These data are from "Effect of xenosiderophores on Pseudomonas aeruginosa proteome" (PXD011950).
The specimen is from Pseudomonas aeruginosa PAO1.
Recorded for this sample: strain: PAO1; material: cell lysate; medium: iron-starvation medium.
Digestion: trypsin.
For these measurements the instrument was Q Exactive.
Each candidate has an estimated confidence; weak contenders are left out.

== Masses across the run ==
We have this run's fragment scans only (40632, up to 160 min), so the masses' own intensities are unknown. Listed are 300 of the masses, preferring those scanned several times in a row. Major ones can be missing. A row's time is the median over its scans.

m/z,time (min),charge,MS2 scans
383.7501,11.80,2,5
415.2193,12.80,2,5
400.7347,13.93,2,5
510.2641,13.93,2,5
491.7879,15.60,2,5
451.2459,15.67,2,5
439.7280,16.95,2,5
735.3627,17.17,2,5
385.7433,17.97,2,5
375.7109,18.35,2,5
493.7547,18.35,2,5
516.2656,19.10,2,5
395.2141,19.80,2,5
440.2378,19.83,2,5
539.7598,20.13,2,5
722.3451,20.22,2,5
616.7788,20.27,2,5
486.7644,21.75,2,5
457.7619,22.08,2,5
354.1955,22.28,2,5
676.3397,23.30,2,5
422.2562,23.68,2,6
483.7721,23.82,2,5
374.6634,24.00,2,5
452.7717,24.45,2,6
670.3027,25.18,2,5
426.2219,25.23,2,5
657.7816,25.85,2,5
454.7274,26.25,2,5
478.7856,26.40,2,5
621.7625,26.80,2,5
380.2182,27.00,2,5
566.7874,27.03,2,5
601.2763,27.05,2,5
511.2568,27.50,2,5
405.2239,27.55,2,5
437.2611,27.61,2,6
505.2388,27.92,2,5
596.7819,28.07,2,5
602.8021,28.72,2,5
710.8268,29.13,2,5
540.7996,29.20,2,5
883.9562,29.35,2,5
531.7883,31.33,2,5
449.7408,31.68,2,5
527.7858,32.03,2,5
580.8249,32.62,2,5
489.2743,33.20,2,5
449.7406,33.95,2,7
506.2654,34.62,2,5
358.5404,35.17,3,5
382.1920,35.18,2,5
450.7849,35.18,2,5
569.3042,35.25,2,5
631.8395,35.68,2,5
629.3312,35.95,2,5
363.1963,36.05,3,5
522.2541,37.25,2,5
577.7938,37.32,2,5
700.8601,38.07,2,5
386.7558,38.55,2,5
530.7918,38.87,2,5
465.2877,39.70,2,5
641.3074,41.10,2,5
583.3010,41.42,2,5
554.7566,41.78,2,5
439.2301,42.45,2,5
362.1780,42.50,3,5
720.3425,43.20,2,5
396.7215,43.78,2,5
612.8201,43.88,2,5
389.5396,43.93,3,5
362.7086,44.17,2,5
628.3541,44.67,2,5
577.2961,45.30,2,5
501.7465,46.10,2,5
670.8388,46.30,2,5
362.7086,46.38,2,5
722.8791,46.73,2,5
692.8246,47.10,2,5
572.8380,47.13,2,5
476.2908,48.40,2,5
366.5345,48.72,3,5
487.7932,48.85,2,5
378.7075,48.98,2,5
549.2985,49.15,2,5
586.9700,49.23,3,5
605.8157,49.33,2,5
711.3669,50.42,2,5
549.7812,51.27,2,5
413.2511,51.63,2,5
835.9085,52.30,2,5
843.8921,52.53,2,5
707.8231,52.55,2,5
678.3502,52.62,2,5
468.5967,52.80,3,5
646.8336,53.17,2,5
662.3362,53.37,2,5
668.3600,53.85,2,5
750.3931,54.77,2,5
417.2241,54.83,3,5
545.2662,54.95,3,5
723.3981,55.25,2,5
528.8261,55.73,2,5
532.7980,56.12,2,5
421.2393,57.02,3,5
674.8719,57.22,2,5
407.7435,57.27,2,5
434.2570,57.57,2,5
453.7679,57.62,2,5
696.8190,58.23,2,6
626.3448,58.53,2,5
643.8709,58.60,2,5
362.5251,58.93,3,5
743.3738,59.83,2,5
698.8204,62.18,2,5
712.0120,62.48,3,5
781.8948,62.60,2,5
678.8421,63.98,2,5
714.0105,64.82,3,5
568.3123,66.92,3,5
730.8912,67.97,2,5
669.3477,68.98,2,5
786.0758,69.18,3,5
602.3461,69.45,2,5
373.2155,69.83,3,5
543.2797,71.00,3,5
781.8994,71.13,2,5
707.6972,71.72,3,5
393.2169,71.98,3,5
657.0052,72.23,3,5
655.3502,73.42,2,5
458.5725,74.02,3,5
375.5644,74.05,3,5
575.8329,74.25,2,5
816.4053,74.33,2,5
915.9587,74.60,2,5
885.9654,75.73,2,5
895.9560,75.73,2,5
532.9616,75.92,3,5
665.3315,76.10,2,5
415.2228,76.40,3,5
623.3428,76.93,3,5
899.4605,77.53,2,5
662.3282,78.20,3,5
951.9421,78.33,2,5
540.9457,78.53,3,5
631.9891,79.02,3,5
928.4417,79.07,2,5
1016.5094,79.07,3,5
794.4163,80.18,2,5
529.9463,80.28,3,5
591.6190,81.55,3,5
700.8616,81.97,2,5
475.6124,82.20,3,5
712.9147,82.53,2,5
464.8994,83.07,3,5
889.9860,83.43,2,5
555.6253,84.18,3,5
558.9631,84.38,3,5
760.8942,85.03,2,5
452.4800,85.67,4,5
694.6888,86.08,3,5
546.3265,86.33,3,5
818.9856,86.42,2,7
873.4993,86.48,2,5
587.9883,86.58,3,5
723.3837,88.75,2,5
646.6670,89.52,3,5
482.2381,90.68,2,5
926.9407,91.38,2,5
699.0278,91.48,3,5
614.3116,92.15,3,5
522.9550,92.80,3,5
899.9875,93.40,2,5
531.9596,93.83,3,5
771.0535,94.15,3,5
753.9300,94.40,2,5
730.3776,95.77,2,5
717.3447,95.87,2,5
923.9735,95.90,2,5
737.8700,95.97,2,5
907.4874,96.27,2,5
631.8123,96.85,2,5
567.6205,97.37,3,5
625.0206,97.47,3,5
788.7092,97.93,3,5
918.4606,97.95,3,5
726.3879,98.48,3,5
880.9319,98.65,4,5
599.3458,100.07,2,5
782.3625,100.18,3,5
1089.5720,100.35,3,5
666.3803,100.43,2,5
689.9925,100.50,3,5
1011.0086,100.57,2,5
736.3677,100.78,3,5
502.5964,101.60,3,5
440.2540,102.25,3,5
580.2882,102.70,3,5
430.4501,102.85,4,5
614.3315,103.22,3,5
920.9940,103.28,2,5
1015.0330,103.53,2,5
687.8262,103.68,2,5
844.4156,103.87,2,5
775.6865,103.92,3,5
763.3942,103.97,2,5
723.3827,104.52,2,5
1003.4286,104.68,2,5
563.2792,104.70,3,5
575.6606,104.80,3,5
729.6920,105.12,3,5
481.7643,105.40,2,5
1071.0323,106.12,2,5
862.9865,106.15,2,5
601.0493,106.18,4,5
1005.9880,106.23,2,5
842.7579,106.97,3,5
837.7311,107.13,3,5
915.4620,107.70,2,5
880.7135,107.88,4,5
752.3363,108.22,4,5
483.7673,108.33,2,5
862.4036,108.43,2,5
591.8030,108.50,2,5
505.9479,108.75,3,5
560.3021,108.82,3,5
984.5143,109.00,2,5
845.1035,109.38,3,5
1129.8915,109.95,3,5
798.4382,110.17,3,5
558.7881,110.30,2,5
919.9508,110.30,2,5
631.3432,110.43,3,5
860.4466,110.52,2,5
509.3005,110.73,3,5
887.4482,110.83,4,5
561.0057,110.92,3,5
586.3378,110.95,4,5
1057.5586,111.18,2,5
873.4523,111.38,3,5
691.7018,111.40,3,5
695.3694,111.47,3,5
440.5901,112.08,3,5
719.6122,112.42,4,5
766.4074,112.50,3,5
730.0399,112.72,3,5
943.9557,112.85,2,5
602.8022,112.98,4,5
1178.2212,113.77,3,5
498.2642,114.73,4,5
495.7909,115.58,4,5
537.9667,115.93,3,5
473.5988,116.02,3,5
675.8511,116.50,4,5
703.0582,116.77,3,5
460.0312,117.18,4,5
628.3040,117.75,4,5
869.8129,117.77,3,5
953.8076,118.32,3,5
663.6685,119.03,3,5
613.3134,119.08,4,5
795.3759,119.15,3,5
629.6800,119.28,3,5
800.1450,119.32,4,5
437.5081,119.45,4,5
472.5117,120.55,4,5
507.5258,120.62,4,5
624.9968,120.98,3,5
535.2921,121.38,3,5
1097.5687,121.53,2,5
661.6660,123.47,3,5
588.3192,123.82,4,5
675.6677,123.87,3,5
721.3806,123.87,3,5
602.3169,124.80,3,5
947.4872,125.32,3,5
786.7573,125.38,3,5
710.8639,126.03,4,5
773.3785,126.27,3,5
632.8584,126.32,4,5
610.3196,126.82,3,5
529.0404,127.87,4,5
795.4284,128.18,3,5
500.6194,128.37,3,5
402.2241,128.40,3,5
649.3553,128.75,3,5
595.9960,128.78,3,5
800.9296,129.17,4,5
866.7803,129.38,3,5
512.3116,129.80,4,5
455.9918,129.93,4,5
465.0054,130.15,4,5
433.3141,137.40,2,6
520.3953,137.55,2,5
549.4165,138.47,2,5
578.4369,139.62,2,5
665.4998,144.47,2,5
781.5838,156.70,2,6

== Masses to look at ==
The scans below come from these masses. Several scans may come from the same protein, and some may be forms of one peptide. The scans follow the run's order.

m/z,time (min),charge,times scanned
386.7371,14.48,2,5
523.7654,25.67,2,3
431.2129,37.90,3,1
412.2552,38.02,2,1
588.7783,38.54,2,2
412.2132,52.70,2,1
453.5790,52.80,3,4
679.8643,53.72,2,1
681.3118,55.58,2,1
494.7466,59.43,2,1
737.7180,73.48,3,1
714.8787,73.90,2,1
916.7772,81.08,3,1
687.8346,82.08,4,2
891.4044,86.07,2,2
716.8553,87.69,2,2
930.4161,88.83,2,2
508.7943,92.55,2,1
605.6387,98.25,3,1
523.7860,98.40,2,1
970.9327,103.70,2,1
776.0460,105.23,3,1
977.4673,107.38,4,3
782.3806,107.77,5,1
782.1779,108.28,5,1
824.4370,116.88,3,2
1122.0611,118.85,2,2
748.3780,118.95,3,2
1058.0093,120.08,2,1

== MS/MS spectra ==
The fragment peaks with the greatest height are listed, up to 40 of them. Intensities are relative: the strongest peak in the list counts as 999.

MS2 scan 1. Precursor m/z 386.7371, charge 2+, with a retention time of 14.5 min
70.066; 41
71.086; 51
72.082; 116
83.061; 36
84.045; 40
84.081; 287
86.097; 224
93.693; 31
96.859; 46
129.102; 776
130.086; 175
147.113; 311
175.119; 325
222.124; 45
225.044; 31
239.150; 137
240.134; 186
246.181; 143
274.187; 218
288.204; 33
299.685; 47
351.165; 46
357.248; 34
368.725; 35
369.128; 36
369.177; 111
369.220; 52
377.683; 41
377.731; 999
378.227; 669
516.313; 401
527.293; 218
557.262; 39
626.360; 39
Fragment matches:
147.113 → y1
246.181 → y2
516.313 → y5
527.293 → b5
626.360 → b6
129.102 → y1-H2O
130.086 → y1-NH3
239.150 → b2-H2O
240.134 → b2-NH3
377.731 → precursor-H2O(2+)
378.227 → precursor-NH3(2+)
72.082 → imm. V
84.045 → imm. Q-NH3
84.081 → imm. K-NH3
Leading candidate: KQAQAVK, 40%

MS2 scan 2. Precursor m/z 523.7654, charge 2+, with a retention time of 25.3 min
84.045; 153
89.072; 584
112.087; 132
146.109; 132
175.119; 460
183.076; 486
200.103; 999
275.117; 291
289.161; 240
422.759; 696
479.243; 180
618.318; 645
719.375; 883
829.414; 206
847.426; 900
Fragment matches:
175.119 → y1
289.161 → y2
618.318 → y5
719.375 → y6
847.426 → y7
200.103 → b2
829.414 → y7-H2O
479.243 → y8-H2O(2+)
183.076 → b2-NH3
84.045 → imm. E-H2O
112.087 → imm. R-NH3
Leading candidate: AQQTSIENR, 99%

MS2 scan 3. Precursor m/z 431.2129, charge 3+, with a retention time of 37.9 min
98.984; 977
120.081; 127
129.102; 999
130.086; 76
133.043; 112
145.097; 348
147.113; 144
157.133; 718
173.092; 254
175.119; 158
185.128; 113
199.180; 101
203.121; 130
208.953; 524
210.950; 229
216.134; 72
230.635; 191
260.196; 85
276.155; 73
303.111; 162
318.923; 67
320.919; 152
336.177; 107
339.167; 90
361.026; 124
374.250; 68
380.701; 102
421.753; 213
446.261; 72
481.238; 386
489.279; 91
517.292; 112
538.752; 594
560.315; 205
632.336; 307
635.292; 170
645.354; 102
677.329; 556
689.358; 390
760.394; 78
Fragment matches:
175.119 → y1
230.635 → y3(2+)
481.238 → y8(2+)
538.752 → y9(2+)
216.134 → b2
Leading candidate: SKDGLSEDERR, 90%

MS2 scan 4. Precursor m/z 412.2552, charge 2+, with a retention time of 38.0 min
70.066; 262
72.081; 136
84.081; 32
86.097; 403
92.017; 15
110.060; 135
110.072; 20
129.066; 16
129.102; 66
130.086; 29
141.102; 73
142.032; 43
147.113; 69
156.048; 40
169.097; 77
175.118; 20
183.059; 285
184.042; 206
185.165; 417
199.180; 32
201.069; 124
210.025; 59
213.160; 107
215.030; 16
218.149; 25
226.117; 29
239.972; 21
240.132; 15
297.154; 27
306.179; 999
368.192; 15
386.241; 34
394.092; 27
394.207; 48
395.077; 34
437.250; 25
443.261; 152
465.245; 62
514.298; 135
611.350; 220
Fragment matches:
147.113 → y1
218.149 → y2
386.241 → y4
443.261 → y5
514.298 → y6
611.350 → y7
306.179 → y7(2+)
213.160 → b2
129.102 → y1-H2O
130.086 → y1-NH3
185.165 → a2
129.066 → internal AG
141.102 → internal PA-CO
169.097 → internal PA
226.117 → internal PAG
240.132 → internal PAA
297.154 → internal AGPA
394.207 → internal PAGPA
465.245 → internal PAGPAA
70.066 → imm. P
72.081 → imm. V
84.081 → imm. K-NH3
86.097 → imm. L/I
Leading candidate: LVPAGPAAK, 99%

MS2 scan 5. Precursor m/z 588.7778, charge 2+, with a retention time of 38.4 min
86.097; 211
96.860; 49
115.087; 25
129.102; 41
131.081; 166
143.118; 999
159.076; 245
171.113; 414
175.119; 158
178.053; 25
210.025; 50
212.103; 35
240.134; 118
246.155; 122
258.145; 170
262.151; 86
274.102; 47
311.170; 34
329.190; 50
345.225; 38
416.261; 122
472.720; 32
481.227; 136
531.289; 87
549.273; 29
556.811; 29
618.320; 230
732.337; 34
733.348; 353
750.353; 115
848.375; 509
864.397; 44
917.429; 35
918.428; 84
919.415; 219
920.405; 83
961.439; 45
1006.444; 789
Fragment matches:
175.119 → y1
246.155 → y2
345.225 → y3
416.261 → y4
531.289 → y5
618.320 → y6
733.348 → y7
848.375 → y8
919.415 → y9
1006.444 → y10
171.113 → b2
258.145 → b3
240.134 → b3-H2O
311.170 → b4-H2O
143.118 → a2
131.081 → internal SA-CO
159.076 → internal SA
274.102 → internal SAD
Leading candidate: AVSADDSDAVAR, 99%

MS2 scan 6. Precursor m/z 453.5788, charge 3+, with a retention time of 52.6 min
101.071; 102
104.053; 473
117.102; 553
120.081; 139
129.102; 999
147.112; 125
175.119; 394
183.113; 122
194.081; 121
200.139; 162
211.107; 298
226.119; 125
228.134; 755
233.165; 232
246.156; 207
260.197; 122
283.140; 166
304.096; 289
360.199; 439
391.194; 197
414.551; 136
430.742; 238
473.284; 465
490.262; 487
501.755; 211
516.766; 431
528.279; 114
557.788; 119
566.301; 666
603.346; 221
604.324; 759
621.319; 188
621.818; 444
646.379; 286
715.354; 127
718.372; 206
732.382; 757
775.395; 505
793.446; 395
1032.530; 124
Fragment matches:
175.119 → y1
246.156 → y2
360.199 → y3
473.284 → y4
604.324 → y5
732.382 → y6
430.742 → y7(2+)
1032.530 → y9
516.766 → y9(2+)
566.301 → y10(2+)
228.134 → b2
715.354 → y6-NH3
557.788 → y10-NH3(2+)
621.319 → y11-H2O(2+)
621.818 → y11-NH3(2+)
211.107 → b2-NH3
200.139 → a2
101.071 → imm. Q
104.053 → imm. M
Leading candidate: VQVGDKQMINAR, 99%

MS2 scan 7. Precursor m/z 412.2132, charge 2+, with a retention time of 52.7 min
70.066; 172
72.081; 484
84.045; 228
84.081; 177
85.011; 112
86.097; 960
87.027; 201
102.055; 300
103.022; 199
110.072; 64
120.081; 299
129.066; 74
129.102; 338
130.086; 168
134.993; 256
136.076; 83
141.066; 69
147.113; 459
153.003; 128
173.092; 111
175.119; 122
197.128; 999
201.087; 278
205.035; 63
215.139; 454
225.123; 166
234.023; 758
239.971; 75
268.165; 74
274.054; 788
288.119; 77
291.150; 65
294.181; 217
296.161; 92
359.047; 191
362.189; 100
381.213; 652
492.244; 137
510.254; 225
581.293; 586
Fragment matches:
147.113 → y1
294.181 → y2
381.213 → y3
510.254 → y4
581.293 → y5
291.150 → y5(2+)
129.102 → y1-H2O
130.086 → y1-NH3
492.244 → y4-H2O
225.123 → b2-H2O
296.161 → b3-H2O
102.055 → a1
215.139 → a2
173.092 → internal AE-CO
201.087 → internal AE
288.119 → internal AES
84.045 → imm. E-H2O
84.081 → imm. K-NH3
86.097 → imm. L/I
120.081 → imm. F
Leading candidate: ELAESFK, 95%

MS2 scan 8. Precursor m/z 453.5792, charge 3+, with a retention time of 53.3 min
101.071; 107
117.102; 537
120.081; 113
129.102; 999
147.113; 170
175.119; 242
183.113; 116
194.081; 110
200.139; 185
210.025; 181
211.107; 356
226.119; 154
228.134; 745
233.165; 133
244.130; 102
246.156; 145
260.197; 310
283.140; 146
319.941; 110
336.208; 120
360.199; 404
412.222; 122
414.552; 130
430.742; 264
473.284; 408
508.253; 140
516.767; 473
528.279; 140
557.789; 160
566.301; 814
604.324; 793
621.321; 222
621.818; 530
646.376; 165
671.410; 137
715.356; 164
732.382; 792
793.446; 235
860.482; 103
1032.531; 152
The same precursor as scan 6. Recurring here: scan 6's y3, y4, y5, y6, y7(2+), y9, y9(2+) and y10(2+).
Fragment matches:
175.119 → y1
246.156 → y2
360.199 → y3
473.284 → y4
604.324 → y5
732.382 → y6
860.482 → y7
430.742 → y7(2+)
1032.531 → y9
516.767 → y9(2+)
566.301 → y10(2+)
228.134 → b2
715.356 → y6-NH3
508.253 → y9-NH3(2+)
557.789 → y10-NH3(2+)
621.321 → y11-H2O(2+)
621.818 → y11-NH3(2+)
211.107 → b2-NH3
200.139 → a2
244.130 → internal DK
101.071 → imm. Q
Leading candidate: VQVGDKQMINAR, 99%

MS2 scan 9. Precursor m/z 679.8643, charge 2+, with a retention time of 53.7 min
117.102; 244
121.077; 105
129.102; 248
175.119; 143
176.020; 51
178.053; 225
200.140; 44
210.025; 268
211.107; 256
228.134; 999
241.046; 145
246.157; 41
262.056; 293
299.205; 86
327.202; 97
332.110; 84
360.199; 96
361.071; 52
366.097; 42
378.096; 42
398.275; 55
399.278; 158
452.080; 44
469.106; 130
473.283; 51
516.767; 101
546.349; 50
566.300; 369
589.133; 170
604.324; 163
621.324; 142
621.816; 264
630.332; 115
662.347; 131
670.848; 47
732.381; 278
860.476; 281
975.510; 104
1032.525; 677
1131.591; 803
The same neutral mass as scan 6, in a different charge state. Recurring here: that scan's y2, y3, y4, y5, y6, y9, y9(2+) and y10(2+).
Fragment matches:
175.119 → y1
246.157 → y2
360.199 → y3
473.283 → y4
604.324 → y5
732.381 → y6
860.476 → y7
975.510 → y8
1032.525 → y9
516.767 → y9(2+)
1131.591 → y10
566.300 → y10(2+)
630.332 → y11(2+)
228.134 → b2
327.202 → b3
621.324 → y11-H2O(2+)
621.816 → y11-NH3(2+)
211.107 → b2-NH3
200.140 → a2
299.205 → a3
Leading candidate: VQVGDKQMINAR, 99%

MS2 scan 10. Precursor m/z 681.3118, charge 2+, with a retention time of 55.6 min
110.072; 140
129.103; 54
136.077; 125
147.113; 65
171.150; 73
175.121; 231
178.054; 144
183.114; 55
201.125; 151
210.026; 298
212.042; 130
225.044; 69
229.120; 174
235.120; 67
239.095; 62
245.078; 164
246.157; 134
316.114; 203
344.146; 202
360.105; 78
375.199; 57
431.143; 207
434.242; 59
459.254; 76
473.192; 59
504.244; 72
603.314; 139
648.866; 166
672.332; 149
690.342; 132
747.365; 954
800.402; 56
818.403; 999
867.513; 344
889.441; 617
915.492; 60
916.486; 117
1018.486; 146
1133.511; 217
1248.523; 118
Fragment matches:
175.121 → y1
246.157 → y2
375.199 → y3
504.244 → y4
603.314 → y5
690.342 → y6
747.365 → y7
818.403 → y8
889.441 → y9
1018.486 → y10
1133.511 → y11
1248.523 → y12
229.120 → b2
344.146 → b3
473.192 → b4
672.332 → y6-H2O
800.402 → y8-H2O
201.125 → a2
245.078 → internal DE
316.114 → internal DEA
360.105 → internal DDE
431.143 → internal DDEA
Leading candidate: LDDEAAGSVEEAR, 99%

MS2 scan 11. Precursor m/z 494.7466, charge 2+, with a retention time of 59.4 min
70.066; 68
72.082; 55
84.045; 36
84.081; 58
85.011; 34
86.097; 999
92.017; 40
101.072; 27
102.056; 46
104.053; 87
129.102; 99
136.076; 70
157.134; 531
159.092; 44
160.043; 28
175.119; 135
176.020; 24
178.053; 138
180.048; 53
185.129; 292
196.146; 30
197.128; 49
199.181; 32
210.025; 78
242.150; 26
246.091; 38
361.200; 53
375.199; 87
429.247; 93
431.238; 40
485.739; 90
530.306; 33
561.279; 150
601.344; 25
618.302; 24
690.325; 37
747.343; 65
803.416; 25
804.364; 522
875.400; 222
Fragment matches:
175.119 → y1
375.199 → y3
561.279 → y4
690.325 → y5
747.343 → y6
804.364 → y7
875.400 → y8
185.129 → b2
242.150 → b3
157.134 → a2
485.739 → precursor-H2O(2+)
84.045 → imm. E-H2O
86.097 → imm. L/I
102.056 → imm. E
159.092 → imm. W
Leading candidate: LAGGEWAER, 99%

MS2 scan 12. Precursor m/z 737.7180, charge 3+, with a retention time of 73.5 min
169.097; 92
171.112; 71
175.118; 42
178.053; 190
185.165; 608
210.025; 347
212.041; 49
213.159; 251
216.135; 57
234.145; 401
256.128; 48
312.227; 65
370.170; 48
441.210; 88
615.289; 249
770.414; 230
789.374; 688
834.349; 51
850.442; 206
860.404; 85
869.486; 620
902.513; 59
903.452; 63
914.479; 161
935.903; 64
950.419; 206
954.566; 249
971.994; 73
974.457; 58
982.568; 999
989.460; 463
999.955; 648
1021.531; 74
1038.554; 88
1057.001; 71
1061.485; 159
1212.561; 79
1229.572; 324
Fragment matches:
234.145 → y2
789.374 → y7
860.404 → y8
974.457 → y9
1061.485 → y10
1229.572 → y12
615.289 → y12(2+)
770.414 → b7
869.486 → b8
982.568 → b9
216.135 → y2-H2O
1212.561 → y12-NH3
954.566 → a9
169.097 → internal PA
185.165 → internal VI-CO
213.159 → internal VI
256.128 → internal PAS
370.170 → internal PASN
441.210 → internal PASNA
Leading candidate: GSQVRLEVIPASNAPNDQTSK, 90%

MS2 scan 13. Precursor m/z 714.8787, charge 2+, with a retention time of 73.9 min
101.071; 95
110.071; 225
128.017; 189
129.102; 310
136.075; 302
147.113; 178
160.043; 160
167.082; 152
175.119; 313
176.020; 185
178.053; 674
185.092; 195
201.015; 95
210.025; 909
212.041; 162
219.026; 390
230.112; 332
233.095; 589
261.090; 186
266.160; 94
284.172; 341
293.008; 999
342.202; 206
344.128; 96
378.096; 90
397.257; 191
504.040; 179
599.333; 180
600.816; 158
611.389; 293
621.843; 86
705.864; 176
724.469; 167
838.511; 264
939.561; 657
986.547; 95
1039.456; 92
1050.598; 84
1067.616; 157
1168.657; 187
Fragment matches:
147.113 → y1
284.172 → y2
397.257 → y3
611.389 → y5
724.469 → y6
838.511 → y7
939.561 → y8
1067.616 → y9
1168.657 → y10
261.090 → b2
129.102 → y1-H2O
266.160 → y2-H2O
1050.598 → y9-NH3
344.128 → b3-H2O
233.095 → a2
705.864 → precursor-H2O(2+)
101.071 → imm. Q
110.071 → imm. H
Leading candidate: EMTQTNLTLLHK, 99%

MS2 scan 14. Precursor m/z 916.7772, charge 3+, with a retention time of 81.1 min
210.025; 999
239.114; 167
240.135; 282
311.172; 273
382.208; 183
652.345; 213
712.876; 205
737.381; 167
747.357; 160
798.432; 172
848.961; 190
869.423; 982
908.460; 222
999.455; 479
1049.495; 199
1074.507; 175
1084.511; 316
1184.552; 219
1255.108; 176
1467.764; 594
Fragment matches:
747.357 → y7
999.455 → y19(2+)
1084.511 → y21(2+)
1255.108 → y25(2+)
869.423 → y26(3+)
240.135 → b3
311.172 → b4
382.208 → b5
652.345 → b8
Leading candidate: AAPAAAQAVAQGHDKLDDEAAGSVEEAR, 90%

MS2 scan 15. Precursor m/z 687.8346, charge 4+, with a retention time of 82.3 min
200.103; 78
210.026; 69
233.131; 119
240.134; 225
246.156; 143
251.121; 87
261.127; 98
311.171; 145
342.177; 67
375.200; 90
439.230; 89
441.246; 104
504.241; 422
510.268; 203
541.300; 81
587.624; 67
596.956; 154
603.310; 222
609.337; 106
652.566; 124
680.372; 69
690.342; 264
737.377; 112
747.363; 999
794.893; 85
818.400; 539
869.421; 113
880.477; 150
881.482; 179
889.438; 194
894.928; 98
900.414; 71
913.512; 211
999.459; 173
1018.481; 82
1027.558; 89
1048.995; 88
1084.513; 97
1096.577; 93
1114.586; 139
Same neutral mass as scan 14, at another charge. The peaks in common include scan 14's b3, b4, y7, y19(2+), y21(2+) and y26(3+).
Fragment matches:
246.156 → y2
375.200 → y3
504.241 → y4
603.310 → y5
690.342 → y6
747.363 → y7
818.400 → y8
889.438 → y9
1018.481 → y10
999.459 → y19(2+)
1048.995 → y20(2+)
1084.513 → y21(2+)
869.421 → y26(3+)
240.134 → b3
311.171 → b4
200.103 → internal AQ
342.177 → internal AAAQ
439.230 → internal PAAAQ
510.268 → internal PAAAQA
Leading candidate: AAPAAAQAVAQGHDKLDDEAAGSVEEAR, 99%

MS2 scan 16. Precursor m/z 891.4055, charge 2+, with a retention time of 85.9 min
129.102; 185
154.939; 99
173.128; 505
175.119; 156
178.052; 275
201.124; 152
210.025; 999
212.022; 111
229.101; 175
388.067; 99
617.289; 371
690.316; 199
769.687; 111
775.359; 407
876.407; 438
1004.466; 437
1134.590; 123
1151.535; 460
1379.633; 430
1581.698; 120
Fragment matches:
175.119 → y1
617.289 → y5
775.359 → y7
876.407 → y8
1004.466 → y9
1151.535 → y10
1379.633 → y12
690.316 → y12(2+)
1581.698 → y14
201.124 → b2
173.128 → a2
229.101 → internal PM
Leading candidate: SISDPMFQTGTPETDR, 99%

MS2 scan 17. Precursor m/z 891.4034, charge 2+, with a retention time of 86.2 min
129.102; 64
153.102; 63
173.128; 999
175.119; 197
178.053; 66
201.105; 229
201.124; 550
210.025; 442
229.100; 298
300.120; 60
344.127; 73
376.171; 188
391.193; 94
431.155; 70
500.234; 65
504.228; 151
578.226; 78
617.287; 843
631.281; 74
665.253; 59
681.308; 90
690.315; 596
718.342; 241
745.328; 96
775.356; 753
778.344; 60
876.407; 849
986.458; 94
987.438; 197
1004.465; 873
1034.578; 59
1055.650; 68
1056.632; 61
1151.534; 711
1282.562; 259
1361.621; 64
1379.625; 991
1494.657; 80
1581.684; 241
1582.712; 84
The same precursor as scan 16 and at about the same time. Recurring here: scan 16's y5, y7, y8, y9, y10, y12, y12(2+) and y14.
Fragment matches:
175.119 → y1
391.193 → y3
617.287 → y5
718.342 → y6
775.356 → y7
876.407 → y8
1004.465 → y9
1151.534 → y10
1282.562 → y11
1379.625 → y12
690.315 → y12(2+)
1494.657 → y13
1581.684 → y14
201.124 → b2
500.234 → b5
631.281 → b6
778.344 → b7
986.458 → y9-H2O
987.438 → y9-NH3
1361.621 → y12-H2O
681.308 → y12-H2O(2+)
173.128 → a2
201.105 → internal PM-CO
229.100 → internal PM
300.120 → internal SDP
344.127 → internal DPM
376.171 → internal PMF
504.228 → internal PMFQ
Leading candidate: SISDPMFQTGTPETDR, 99%

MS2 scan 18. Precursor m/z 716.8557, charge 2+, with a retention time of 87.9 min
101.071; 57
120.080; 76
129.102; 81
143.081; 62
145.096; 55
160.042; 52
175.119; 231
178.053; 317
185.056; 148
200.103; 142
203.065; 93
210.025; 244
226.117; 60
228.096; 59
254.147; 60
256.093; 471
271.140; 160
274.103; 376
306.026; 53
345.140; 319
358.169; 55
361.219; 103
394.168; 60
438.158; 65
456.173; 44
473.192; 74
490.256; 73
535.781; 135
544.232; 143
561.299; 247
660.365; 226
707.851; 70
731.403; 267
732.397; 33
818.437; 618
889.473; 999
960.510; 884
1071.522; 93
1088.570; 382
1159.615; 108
Fragment matches:
175.119 → y1
361.219 → y3
490.256 → y4
561.299 → y5
660.365 → y6
731.403 → y7
818.437 → y8
889.473 → y9
960.510 → y10
1088.570 → y11
1159.615 → y12
203.065 → b2
274.103 → b3
345.140 → b4
544.232 → b6
535.781 → y11-H2O(2+)
185.056 → b2-H2O
256.093 → b3-H2O
456.173 → b5-NH3
707.851 → precursor-H2O(2+)
143.081 → internal AA
200.103 → internal AQ
271.140 → internal AAQ
358.169 → internal SAAQ
101.071 → imm. Q
Leading candidate: DSAAQAASAVAESVR, 99%

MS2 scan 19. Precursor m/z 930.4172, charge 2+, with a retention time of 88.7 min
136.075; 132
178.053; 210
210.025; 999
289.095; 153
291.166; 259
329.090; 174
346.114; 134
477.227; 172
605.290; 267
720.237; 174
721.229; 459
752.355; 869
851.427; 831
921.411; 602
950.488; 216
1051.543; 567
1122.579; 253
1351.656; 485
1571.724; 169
Fragment matches:
291.166 → y3
477.227 → y5
605.290 → y7
752.355 → y8
851.427 → y9
950.488 → y10
1051.543 → y11
1122.579 → y12
1351.656 → y14
1571.724 → y16
289.095 → b2
346.114 → b3
329.090 → b3-NH3
720.237 → b6-H2O
721.229 → b6-NH3
921.411 → precursor-H2O(2+)
136.075 → imm. Y
Leading candidate: QC[Carbamidomethyl]GYNDATVVFGAADGSK, 99%

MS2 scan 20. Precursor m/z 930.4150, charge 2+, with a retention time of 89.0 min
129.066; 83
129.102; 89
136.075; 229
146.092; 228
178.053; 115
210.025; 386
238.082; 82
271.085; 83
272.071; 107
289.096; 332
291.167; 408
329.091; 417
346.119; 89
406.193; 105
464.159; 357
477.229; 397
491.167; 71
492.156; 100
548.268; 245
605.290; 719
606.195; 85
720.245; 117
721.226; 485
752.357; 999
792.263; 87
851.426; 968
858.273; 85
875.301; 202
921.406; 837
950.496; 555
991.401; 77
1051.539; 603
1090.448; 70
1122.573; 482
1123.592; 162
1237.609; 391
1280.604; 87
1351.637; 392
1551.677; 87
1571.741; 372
The same precursor as scan 19 and at about the same time. Recurring here: that scan's y7, y8, y9, y10, y11, y12, y14 and y16.
Fragment matches:
291.167 → y3
406.193 → y4
477.229 → y5
548.268 → y6
605.290 → y7
752.357 → y8
851.426 → y9
950.496 → y10
1051.539 → y11
1122.573 → y12
1237.609 → y13
1351.637 → y14
1571.741 → y16
289.096 → b2
346.119 → b3
129.102 → y1-H2O
271.085 → b2-H2O
272.071 → b2-NH3
329.091 → b3-NH3
491.167 → b4-H2O
492.156 → b4-NH3
606.195 → b5-NH3
720.245 → b6-H2O
721.226 → b6-NH3
792.263 → b7-NH3
991.401 → b9-H2O
921.406 → precursor-H2O(2+)
129.066 → internal GA
136.075 → imm. Y
Leading candidate: QC[Carbamidomethyl]GYNDATVVFGAADGSK, 99%

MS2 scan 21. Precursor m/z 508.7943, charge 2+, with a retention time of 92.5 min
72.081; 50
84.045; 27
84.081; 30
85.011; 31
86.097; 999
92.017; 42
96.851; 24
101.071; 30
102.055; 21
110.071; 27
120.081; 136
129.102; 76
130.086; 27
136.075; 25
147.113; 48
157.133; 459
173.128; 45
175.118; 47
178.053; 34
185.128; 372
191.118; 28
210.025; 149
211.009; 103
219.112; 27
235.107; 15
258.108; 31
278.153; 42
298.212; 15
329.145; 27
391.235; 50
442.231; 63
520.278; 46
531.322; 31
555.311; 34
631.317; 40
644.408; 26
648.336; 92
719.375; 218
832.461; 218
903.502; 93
Fragment matches:
147.113 → y1
278.153 → y2
391.235 → y3
520.278 → y4
648.336 → y5
719.375 → y6
832.461 → y7
903.502 → y8
185.128 → b2
298.212 → b3
129.102 → y1-H2O
130.086 → y1-NH3
631.317 → y5-NH3
157.133 → a2
258.108 → internal QE
329.145 → internal AQE
442.231 → internal LAQE
84.045 → imm. E-H2O
84.081 → imm. K-NH3
86.097 → imm. L/I
101.071 → imm. Q
102.055 → imm. E
Leading candidate: LALAQELMK, 99%

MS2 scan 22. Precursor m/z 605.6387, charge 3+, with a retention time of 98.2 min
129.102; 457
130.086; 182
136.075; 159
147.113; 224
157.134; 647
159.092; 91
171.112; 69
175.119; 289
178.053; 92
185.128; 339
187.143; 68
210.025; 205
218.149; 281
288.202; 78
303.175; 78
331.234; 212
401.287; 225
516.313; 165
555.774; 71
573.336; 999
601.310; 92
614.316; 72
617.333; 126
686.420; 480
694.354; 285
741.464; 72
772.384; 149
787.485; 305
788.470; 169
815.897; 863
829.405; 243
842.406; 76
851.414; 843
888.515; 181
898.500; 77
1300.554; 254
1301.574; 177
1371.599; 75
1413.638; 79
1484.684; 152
Fragment matches:
147.113 → y1
218.149 → y2
331.234 → y3
617.333 → y6
601.310 → y11(2+)
694.354 → y12(2+)
815.897 → y15(2+)
851.414 → y16(2+)
185.128 → b2
1484.684 → b14
129.102 → y1-H2O
130.086 → y1-NH3
842.406 → y16-H2O(2+)
157.134 → a2
159.092 → imm. W
Leading candidate: LAGGEWAERLDNGDLAK, 99%
Probable co-eluting peptide: KQEVESAGPTTIGDLIR (3+), giving y1 175.119, y2 288.202, y3 401.287, y4 516.313, y5 573.336, b5 614.316, y6 686.420, b7 772.384, b8 829.405, y8 888.515

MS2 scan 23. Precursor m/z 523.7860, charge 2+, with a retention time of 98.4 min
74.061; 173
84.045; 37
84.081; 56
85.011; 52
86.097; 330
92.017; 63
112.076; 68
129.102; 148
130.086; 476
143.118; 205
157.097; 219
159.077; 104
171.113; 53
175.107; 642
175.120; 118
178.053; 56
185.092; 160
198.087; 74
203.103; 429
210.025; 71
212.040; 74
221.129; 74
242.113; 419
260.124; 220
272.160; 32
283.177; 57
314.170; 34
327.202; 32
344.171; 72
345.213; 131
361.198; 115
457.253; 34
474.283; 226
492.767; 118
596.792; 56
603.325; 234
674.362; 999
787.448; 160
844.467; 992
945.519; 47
Fragment matches:
175.120 → y1
361.198 → y2
474.283 → y3
603.325 → y4
674.362 → y5
787.448 → y6
844.467 → y7
945.519 → y8
203.103 → b2
260.124 → b3
344.171 → y2-NH3
457.253 → y3-NH3
185.092 → b2-H2O
242.113 → b3-H2O
74.061 → a1
175.107 → a2
143.118 → internal GI-CO
159.077 → internal TG
171.113 → internal GI
272.160 → internal TGI
314.170 → internal IAE
84.045 → imm. E-H2O
86.097 → imm. L/I
Leading candidate: TTGIAELWR, 99%

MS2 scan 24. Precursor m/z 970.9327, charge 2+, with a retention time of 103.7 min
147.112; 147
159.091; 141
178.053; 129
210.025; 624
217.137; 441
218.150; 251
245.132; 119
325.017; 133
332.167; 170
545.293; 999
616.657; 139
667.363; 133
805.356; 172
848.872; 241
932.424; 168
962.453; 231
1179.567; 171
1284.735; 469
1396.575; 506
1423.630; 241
Fragment matches:
147.112 → y1
218.150 → y2
545.293 → y5
1423.630 → y12
805.356 → y13(2+)
848.872 → y14(2+)
245.132 → b2
332.167 → b3
1396.575 → b11
217.137 → a2
159.091 → imm. W
Leading candidate: MLSWDEFDKEDPTEAK, 90%

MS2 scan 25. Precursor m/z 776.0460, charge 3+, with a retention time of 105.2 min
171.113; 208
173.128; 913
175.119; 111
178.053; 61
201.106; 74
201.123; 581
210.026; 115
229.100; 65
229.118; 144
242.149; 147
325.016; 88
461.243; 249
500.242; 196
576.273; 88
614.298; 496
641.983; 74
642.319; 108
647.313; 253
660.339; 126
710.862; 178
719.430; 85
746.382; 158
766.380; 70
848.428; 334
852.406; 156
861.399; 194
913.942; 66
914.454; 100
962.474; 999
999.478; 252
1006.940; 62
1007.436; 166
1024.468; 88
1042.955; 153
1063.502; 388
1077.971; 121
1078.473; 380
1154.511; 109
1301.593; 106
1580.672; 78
Relative to scan 16, the neutral mass is about 544.32 Da heavier. Recurring here: scan 16's b2 and y1. Shifted by that mass, divided by the ion's charge: scan 16's y12(2+) to 962.474 (y16(2+) here).
Fragment matches:
175.119 → y1
719.430 → y5
660.339 → y11(2+)
710.862 → y12(2+)
848.428 → y14(2+)
913.942 → y15(2+)
962.474 → y16(2+)
1063.502 → y18(2+)
201.123 → b2
766.380 → y13-NH3(2+)
173.128 → a2
201.106 → internal PM-CO
229.100 → internal PM
Leading candidate: SISDPMFQTGTPETDRQFLR, 90%
Probable co-eluting peptide: AVAAYEDRDYFYDVADQGTR (3+), giving b2 171.113, b3 242.149, y4 461.243, y5 576.273, y6 647.313, y7 746.382, y9 1024.468, b10 1154.511

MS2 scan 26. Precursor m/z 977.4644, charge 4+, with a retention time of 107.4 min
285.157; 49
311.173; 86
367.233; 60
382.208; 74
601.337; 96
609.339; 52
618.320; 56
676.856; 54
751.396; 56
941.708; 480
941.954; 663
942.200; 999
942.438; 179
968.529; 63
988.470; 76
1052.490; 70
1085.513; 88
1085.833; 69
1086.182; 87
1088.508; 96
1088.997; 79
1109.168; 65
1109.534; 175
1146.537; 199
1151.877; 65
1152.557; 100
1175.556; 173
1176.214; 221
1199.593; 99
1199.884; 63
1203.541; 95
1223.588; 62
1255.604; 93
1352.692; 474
Fragment matches:
618.320 → y6
988.470 → y20(2+)
1088.508 → y22(2+)
1203.541 → y24(2+)
1052.490 → y31(3+)
1085.513 → y32(3+)
1255.604 → y38(3+)
311.173 → b4
382.208 → b5
751.396 → b16(2+)
Leading candidate: AAPAAAQ[Deamidated]AVAQGHDKLDDEAAGSVEEARAVSADDSDAVAR, 30%; else AAPAAAQAVAQ[Deamidated]GHDKLDDEAAGSVEEARAVSADDSDAVAR, 30%; else AAPAAAQAVAQGHDKLDDEAAGSVEEARAVSADDSDAVAR selected as M+1, 20%

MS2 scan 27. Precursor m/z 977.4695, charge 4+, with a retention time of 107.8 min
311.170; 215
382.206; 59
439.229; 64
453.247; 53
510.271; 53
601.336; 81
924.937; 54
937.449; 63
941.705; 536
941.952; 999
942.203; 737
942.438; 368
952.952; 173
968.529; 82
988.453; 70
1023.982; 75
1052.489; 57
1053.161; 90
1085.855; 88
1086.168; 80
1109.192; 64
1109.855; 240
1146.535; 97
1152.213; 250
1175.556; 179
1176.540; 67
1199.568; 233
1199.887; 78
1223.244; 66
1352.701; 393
Fragment matches:
1176.540 → y12
952.952 → y19(2+)
988.453 → y20(2+)
1023.982 → y21(2+)
1052.489 → y31(3+)
1109.192 → y33(3+)
1175.556 → y35(3+)
941.705 → y38(4+)
311.170 → b4
382.206 → b5
453.247 → b6
941.952 → y38(4+) 13C
942.203 → y38(4+) 13C2
Leading candidate: AAPAAAQAVAQGHDKLDDEAAGSVEEARAVSADDSDAVAR selected as M+1, 60%

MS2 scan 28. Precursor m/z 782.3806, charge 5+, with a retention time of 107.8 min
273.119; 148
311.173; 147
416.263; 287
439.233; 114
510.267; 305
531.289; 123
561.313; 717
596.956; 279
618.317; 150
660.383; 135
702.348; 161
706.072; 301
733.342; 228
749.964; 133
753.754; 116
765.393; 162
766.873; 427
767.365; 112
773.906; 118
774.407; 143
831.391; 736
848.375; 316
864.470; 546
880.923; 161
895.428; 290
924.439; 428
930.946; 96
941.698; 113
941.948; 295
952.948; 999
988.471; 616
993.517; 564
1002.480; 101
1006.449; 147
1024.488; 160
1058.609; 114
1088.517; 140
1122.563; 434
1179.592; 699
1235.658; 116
Fragment matches:
416.263 → y4
531.289 → y5
618.317 → y6
733.342 → y7
848.375 → y8
1006.449 → y10
702.348 → y14(2+)
766.873 → y15(2+)
831.391 → y16(2+)
880.923 → y17(2+)
924.439 → y18(2+)
952.948 → y19(2+)
988.471 → y20(2+)
1088.517 → y22(2+)
311.173 → b4
439.233 → internal PAAAQ
510.267 → internal PAAAQA
Leading candidate: AAPAAAQAVAQGHDKLDDEAAGSVEEARAVSADDSDAVAR selected as M+2, 85%

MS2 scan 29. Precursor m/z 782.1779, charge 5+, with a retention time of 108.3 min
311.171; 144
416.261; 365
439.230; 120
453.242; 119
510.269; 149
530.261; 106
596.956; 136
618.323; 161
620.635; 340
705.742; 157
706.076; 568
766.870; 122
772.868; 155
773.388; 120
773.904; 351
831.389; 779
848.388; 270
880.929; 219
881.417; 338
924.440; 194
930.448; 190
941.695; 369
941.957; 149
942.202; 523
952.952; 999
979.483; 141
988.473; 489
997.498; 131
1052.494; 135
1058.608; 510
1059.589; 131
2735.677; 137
Fragment matches:
416.261 → y4
618.323 → y6
766.870 → y15(2+)
831.389 → y16(2+)
880.929 → y17(2+)
924.440 → y18(2+)
952.952 → y19(2+)
988.473 → y20(2+)
1052.494 → y31(3+)
311.171 → b4
453.242 → b6
930.448 → b19(2+)
620.635 → b19(3+)
439.230 → internal PAAAQ
510.269 → internal PAAAQA
Leading candidate: AAPAAAQAVAQGHDKLDDEAAGSVEEARAVSADDSDAVAR selected as M+1, 90%

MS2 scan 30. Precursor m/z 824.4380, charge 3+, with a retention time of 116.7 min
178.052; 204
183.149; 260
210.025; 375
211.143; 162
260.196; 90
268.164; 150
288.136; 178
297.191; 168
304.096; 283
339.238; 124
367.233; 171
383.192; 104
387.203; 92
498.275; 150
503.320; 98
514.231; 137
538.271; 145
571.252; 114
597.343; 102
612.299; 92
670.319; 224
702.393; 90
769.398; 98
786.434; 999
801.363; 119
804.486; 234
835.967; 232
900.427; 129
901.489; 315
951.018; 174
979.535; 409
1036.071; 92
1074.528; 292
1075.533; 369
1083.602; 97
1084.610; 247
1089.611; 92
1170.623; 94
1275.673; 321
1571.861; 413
Fragment matches:
260.196 → y2
503.320 → y5
804.486 → y8
1089.611 → y11
1275.673 → y13
702.393 → y14(2+)
1571.861 → y16
786.434 → y16(2+)
835.967 → y17(2+)
901.489 → y18(2+)
951.018 → y19(2+)
979.535 → y20(2+)
1036.071 → y21(2+)
1084.610 → y22(2+)
1170.623 → y24(2+)
304.096 → b3
514.231 → b5
571.252 → b6
670.319 → b7
801.363 → b8
900.427 → b9
183.149 → internal PL-CO
211.143 → internal PL
268.164 → internal PLG
288.136 → internal GVM
297.191 → internal PAK
367.233 → internal PLGV
383.192 → internal GDPL
387.203 → internal GVMV
498.275 → internal PLGVM
597.343 → internal PLGVMV
612.299 → internal PAKGEE
Leading candidate: MGDPLGVMVPAKGEEGVSTLSGVIK, 99%

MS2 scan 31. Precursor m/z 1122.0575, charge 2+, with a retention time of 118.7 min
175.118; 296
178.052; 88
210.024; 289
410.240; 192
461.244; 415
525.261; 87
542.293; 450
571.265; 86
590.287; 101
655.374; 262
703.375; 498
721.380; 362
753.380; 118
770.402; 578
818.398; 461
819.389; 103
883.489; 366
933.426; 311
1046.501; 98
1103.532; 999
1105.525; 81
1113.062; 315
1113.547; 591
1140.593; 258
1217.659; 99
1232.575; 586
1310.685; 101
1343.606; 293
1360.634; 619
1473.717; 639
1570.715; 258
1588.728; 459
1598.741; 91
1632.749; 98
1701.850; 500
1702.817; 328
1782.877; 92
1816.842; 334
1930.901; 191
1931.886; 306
Fragment matches:
175.118 → y1
461.244 → y5
590.287 → y6
703.375 → y7
818.398 → y8
933.426 → y9
1046.501 → y10
1103.532 → y11
1232.575 → y12
1360.634 → y13
1473.717 → y14
1588.728 → y15
1701.850 → y16
1816.842 → y17
1930.901 → y18
542.293 → b5
655.374 → b6
770.402 → b7
883.489 → b8
1140.593 → b10
1310.685 → b12
1782.877 → b16
1343.606 → y13-NH3
1570.715 → y15-H2O
410.240 → b4-NH3
525.261 → b5-NH3
753.380 → b7-NH3
1113.062 → precursor-H2O(2+)
1113.547 → precursor-NH3(2+)
Leading candidate: KALNDLDIQEGLDDLEGSAAR, 99%

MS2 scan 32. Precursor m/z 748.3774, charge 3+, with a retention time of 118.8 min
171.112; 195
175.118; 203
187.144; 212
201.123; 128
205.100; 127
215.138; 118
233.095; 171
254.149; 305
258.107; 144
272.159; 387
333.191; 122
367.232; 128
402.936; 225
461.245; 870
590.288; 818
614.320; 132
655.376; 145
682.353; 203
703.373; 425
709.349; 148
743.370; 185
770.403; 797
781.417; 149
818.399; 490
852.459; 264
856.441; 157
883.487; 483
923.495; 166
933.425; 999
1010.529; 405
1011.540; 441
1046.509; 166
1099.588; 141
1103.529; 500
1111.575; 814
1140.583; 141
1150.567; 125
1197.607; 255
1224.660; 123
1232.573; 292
The same neutral mass as scan 31, at another charge and at about the same time. Shared peaks include scan 31's y5, y6, y7, y8, y9, y10, y11 and y12.
Fragment matches:
175.118 → y1
461.245 → y5
590.288 → y6
703.373 → y7
818.399 → y8
933.425 → y9
1046.509 → y10
1103.529 → y11
1232.573 → y12
655.376 → b6
770.403 → b7
883.487 → b8
1011.540 → b9
1140.583 → b10
1197.607 → b11
171.112 → internal GL
258.107 → internal QE
Leading candidate: KALNDLDIQEGLDDLEGSAAR, 99%

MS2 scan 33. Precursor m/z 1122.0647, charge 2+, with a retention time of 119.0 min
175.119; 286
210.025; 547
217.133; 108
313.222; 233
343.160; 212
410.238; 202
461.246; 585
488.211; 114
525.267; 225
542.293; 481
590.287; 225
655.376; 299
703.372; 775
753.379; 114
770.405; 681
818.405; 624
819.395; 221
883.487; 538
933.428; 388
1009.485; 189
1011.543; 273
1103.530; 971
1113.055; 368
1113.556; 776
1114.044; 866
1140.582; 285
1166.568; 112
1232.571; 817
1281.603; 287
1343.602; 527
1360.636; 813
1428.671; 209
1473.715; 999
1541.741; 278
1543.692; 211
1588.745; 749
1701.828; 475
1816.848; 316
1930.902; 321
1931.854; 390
The same neutral mass as scan 32, at another charge and at about the same time. The peaks in common include scan 32's y1, y5, y6, y7, y8, y9, y11 and y12.
Fragment matches:
175.119 → y1
461.246 → y5
590.287 → y6
703.372 → y7
818.405 → y8
933.428 → y9
1103.530 → y11
1232.571 → y12
1360.636 → y13
1473.715 → y14
1588.745 → y15
1701.828 → y16
1816.848 → y17
1930.902 → y18
313.222 → b3
542.293 → b5
655.376 → b6
770.405 → b7
883.487 → b8
1011.543 → b9
1140.582 → b10
1343.602 → y13-NH3
410.238 → b4-NH3
525.267 → b5-NH3
753.379 → b7-NH3
1113.055 → precursor-H2O(2+)
1113.556 → precursor-NH3(2+)
343.160 → internal LND
Leading candidate: KALNDLDIQEGLDDLEGSAAR, 99%

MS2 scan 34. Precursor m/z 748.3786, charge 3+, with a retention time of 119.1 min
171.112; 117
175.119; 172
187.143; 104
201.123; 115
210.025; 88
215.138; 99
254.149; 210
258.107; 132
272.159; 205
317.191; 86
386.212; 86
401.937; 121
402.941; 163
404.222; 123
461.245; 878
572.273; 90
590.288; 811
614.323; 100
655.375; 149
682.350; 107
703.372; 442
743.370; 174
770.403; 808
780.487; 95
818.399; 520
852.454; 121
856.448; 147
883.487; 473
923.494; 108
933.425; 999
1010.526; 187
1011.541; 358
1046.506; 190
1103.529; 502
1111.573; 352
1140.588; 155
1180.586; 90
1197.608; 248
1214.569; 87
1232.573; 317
Same neutral mass as scan 33, at another charge and at about the same time. The peaks in common include that scan's y1, y5, y6, y7, y8, y9, y11 and y12.
Fragment matches:
175.119 → y1
317.191 → y3
404.222 → y4
461.245 → y5
590.288 → y6
703.372 → y7
818.399 → y8
933.425 → y9
1046.506 → y10
1103.529 → y11
1232.573 → y12
655.375 → b6
770.403 → b7
883.487 → b8
1011.541 → b9
1140.588 → b10
1197.608 → b11
386.212 → y4-H2O
572.273 → y6-H2O
1214.569 → y12-H2O
1180.586 → b11-NH3
171.112 → internal GL
258.107 → internal QE
Leading candidate: KALNDLDIQEGLDDLEGSAAR, 99%

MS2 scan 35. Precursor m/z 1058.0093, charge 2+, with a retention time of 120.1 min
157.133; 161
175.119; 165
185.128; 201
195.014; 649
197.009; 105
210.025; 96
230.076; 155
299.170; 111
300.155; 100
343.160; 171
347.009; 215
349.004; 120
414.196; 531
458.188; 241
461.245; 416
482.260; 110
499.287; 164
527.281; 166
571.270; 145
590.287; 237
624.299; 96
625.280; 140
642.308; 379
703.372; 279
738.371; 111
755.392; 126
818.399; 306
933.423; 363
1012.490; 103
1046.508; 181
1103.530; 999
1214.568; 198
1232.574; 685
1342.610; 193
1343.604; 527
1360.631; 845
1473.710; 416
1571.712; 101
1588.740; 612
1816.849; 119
Against scan 31, this peptide measures about 128.10 Da lighter. The peaks in common include that scan's y9, y10, y11, y12, y13, y14, y15 and y17. Moved by the same mass: scan 31's b5 to 414.196 (b4 here), b6 to 527.281 (b5 here), b7 to 642.308 (b6 here), b8 to 755.392 (b7 here), b10 to 1012.490 (b9 here).
Fragment matches:
175.119 → y1
461.245 → y5
590.287 → y6
703.372 → y7
818.399 → y8
933.423 → y9
1046.508 → y10
1103.530 → y11
1232.574 → y12
1360.631 → y13
1473.710 → y14
1588.740 → y15
1816.849 → y17
185.128 → b2
299.170 → b3
414.196 → b4
527.281 → b5
642.308 → b6
755.392 → b7
1012.490 → b9
1214.568 → y12-H2O
1342.610 → y13-H2O
1343.604 → y13-NH3
1571.712 → y15-NH3
624.299 → b6-H2O
625.280 → b6-NH3
738.371 → b7-NH3
157.133 → a2
499.287 → a5
230.076 → internal ND
300.155 → internal EGL
343.160 → internal LND
458.188 → internal NDLD
Leading candidate: ALNDLDIQEGLDDLEGSAAR, 99%

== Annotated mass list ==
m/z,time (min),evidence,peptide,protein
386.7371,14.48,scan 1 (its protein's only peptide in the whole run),KQAQAVK (only a guess),"Phage tail tape-measure protein (A0ABD7JS43), if the peptide is right (rests on one peptide)"
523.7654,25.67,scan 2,AQQTSIENR,prc
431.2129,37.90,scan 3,SKDGLSEDERR,nrdB
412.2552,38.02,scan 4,LVPAGPAAK,prc
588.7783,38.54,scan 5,AVSADDSDAVAR,nrdB
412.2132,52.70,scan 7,ELAESFK,Probable hemin degrading factor (Q9HV89)
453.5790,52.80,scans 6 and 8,VQVGDKQMINAR,nrdB
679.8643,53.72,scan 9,VQVGDKQMINAR,nrdB
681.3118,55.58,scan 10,LDDEAAGSVEEAR,nrdB
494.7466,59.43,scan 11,LAGGEWAER,Probable hemin degrading factor (Q9HV89)
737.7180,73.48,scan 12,GSQVRLEVIPASNAPNDQTSK,prc
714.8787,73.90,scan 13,EMTQTNLTLLHK,Uncharacterized protein (Q9HTF0)
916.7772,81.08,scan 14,AAPAAAQAVAQGHDKLDDEAAGSVEEAR,nrdB
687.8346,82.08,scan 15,AAPAAAQAVAQGHDKLDDEAAGSVEEAR,nrdB
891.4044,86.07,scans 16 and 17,SISDPMFQTGTPETDR,nrdB
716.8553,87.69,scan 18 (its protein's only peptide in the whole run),DSAAQAASAVAESVR,Probable transcriptional regulator (Q9HXU1) (rests on one peptide)
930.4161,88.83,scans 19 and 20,QC[Carbamidomethyl]GYNDATVVFGAADGSK,Uncharacterized protein (Q9HTF0)
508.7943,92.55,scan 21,LALAQELMK,prc
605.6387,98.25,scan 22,LAGGEWAERLDNGDLAK,Probable hemin degrading factor (Q9HV89)
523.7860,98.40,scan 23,TTGIAELWR,Probable hemin degrading factor (Q9HV89)
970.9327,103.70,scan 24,MLSWDEFDKEDPTEAK,nrdB
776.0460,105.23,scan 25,SISDPMFQTGTPETDRQFLR,nrdB
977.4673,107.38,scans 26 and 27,AAPAAAQAVAQGHDKLDDEAAGSVEEARAVSADDSDAVAR selected as M+1 (uncertain),"nrdB, if the peptide is right"
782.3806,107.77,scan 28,AAPAAAQAVAQGHDKLDDEAAGSVEEARAVSADDSDAVAR selected as M+2,nrdB
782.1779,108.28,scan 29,AAPAAAQAVAQGHDKLDDEAAGSVEEARAVSADDSDAVAR selected as M+1,nrdB
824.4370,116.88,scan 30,MGDPLGVMVPAKGEEGVSTLSGVIK,Uncharacterized protein (Q9HTF0)
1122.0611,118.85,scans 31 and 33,KALNDLDIQEGLDDLEGSAAR,nrdB
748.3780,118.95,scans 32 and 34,KALNDLDIQEGLDDLEGSAAR,nrdB
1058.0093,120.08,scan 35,ALNDLDIQEGLDDLEGSAAR,nrdB

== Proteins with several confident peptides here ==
- Scans 2, 4, 12 and 21: 4 peptides of Periplasmic tail-specific protease (prc, Q9HYY3). These scans cover residues 271-279, 319-339, 606-614 and 627-635 of its 698 residues.
- Scans 3, 5, 6, 8, 9, 10, 14, 15, 16, 17, 24, 25, 26, 28, 29, 31, 32, 33, 34 and 35: 11 peptides of Ribonucleoside-diphosphate reductase subunit beta (nrdB, Q9I4I2). These scans cover residues 1-56, 59-91, 133-143 and 231-250 of its 415 residues. Scan 27 may belong here too.
- Scans 7, 11, 22 and 23: 4 peptides of Probable hemin degrading factor (PA4709, Q9HV89). These scans cover residues 228-244, 296-304 and 346-352 of its 354 residues.
- Scans 13, 19, 20 and 30: 3 peptides of Uncharacterized protein (PA5414, Q9HTF0). These scans cover residues 63-80, 112-123 and 151-175 of its 213 residues.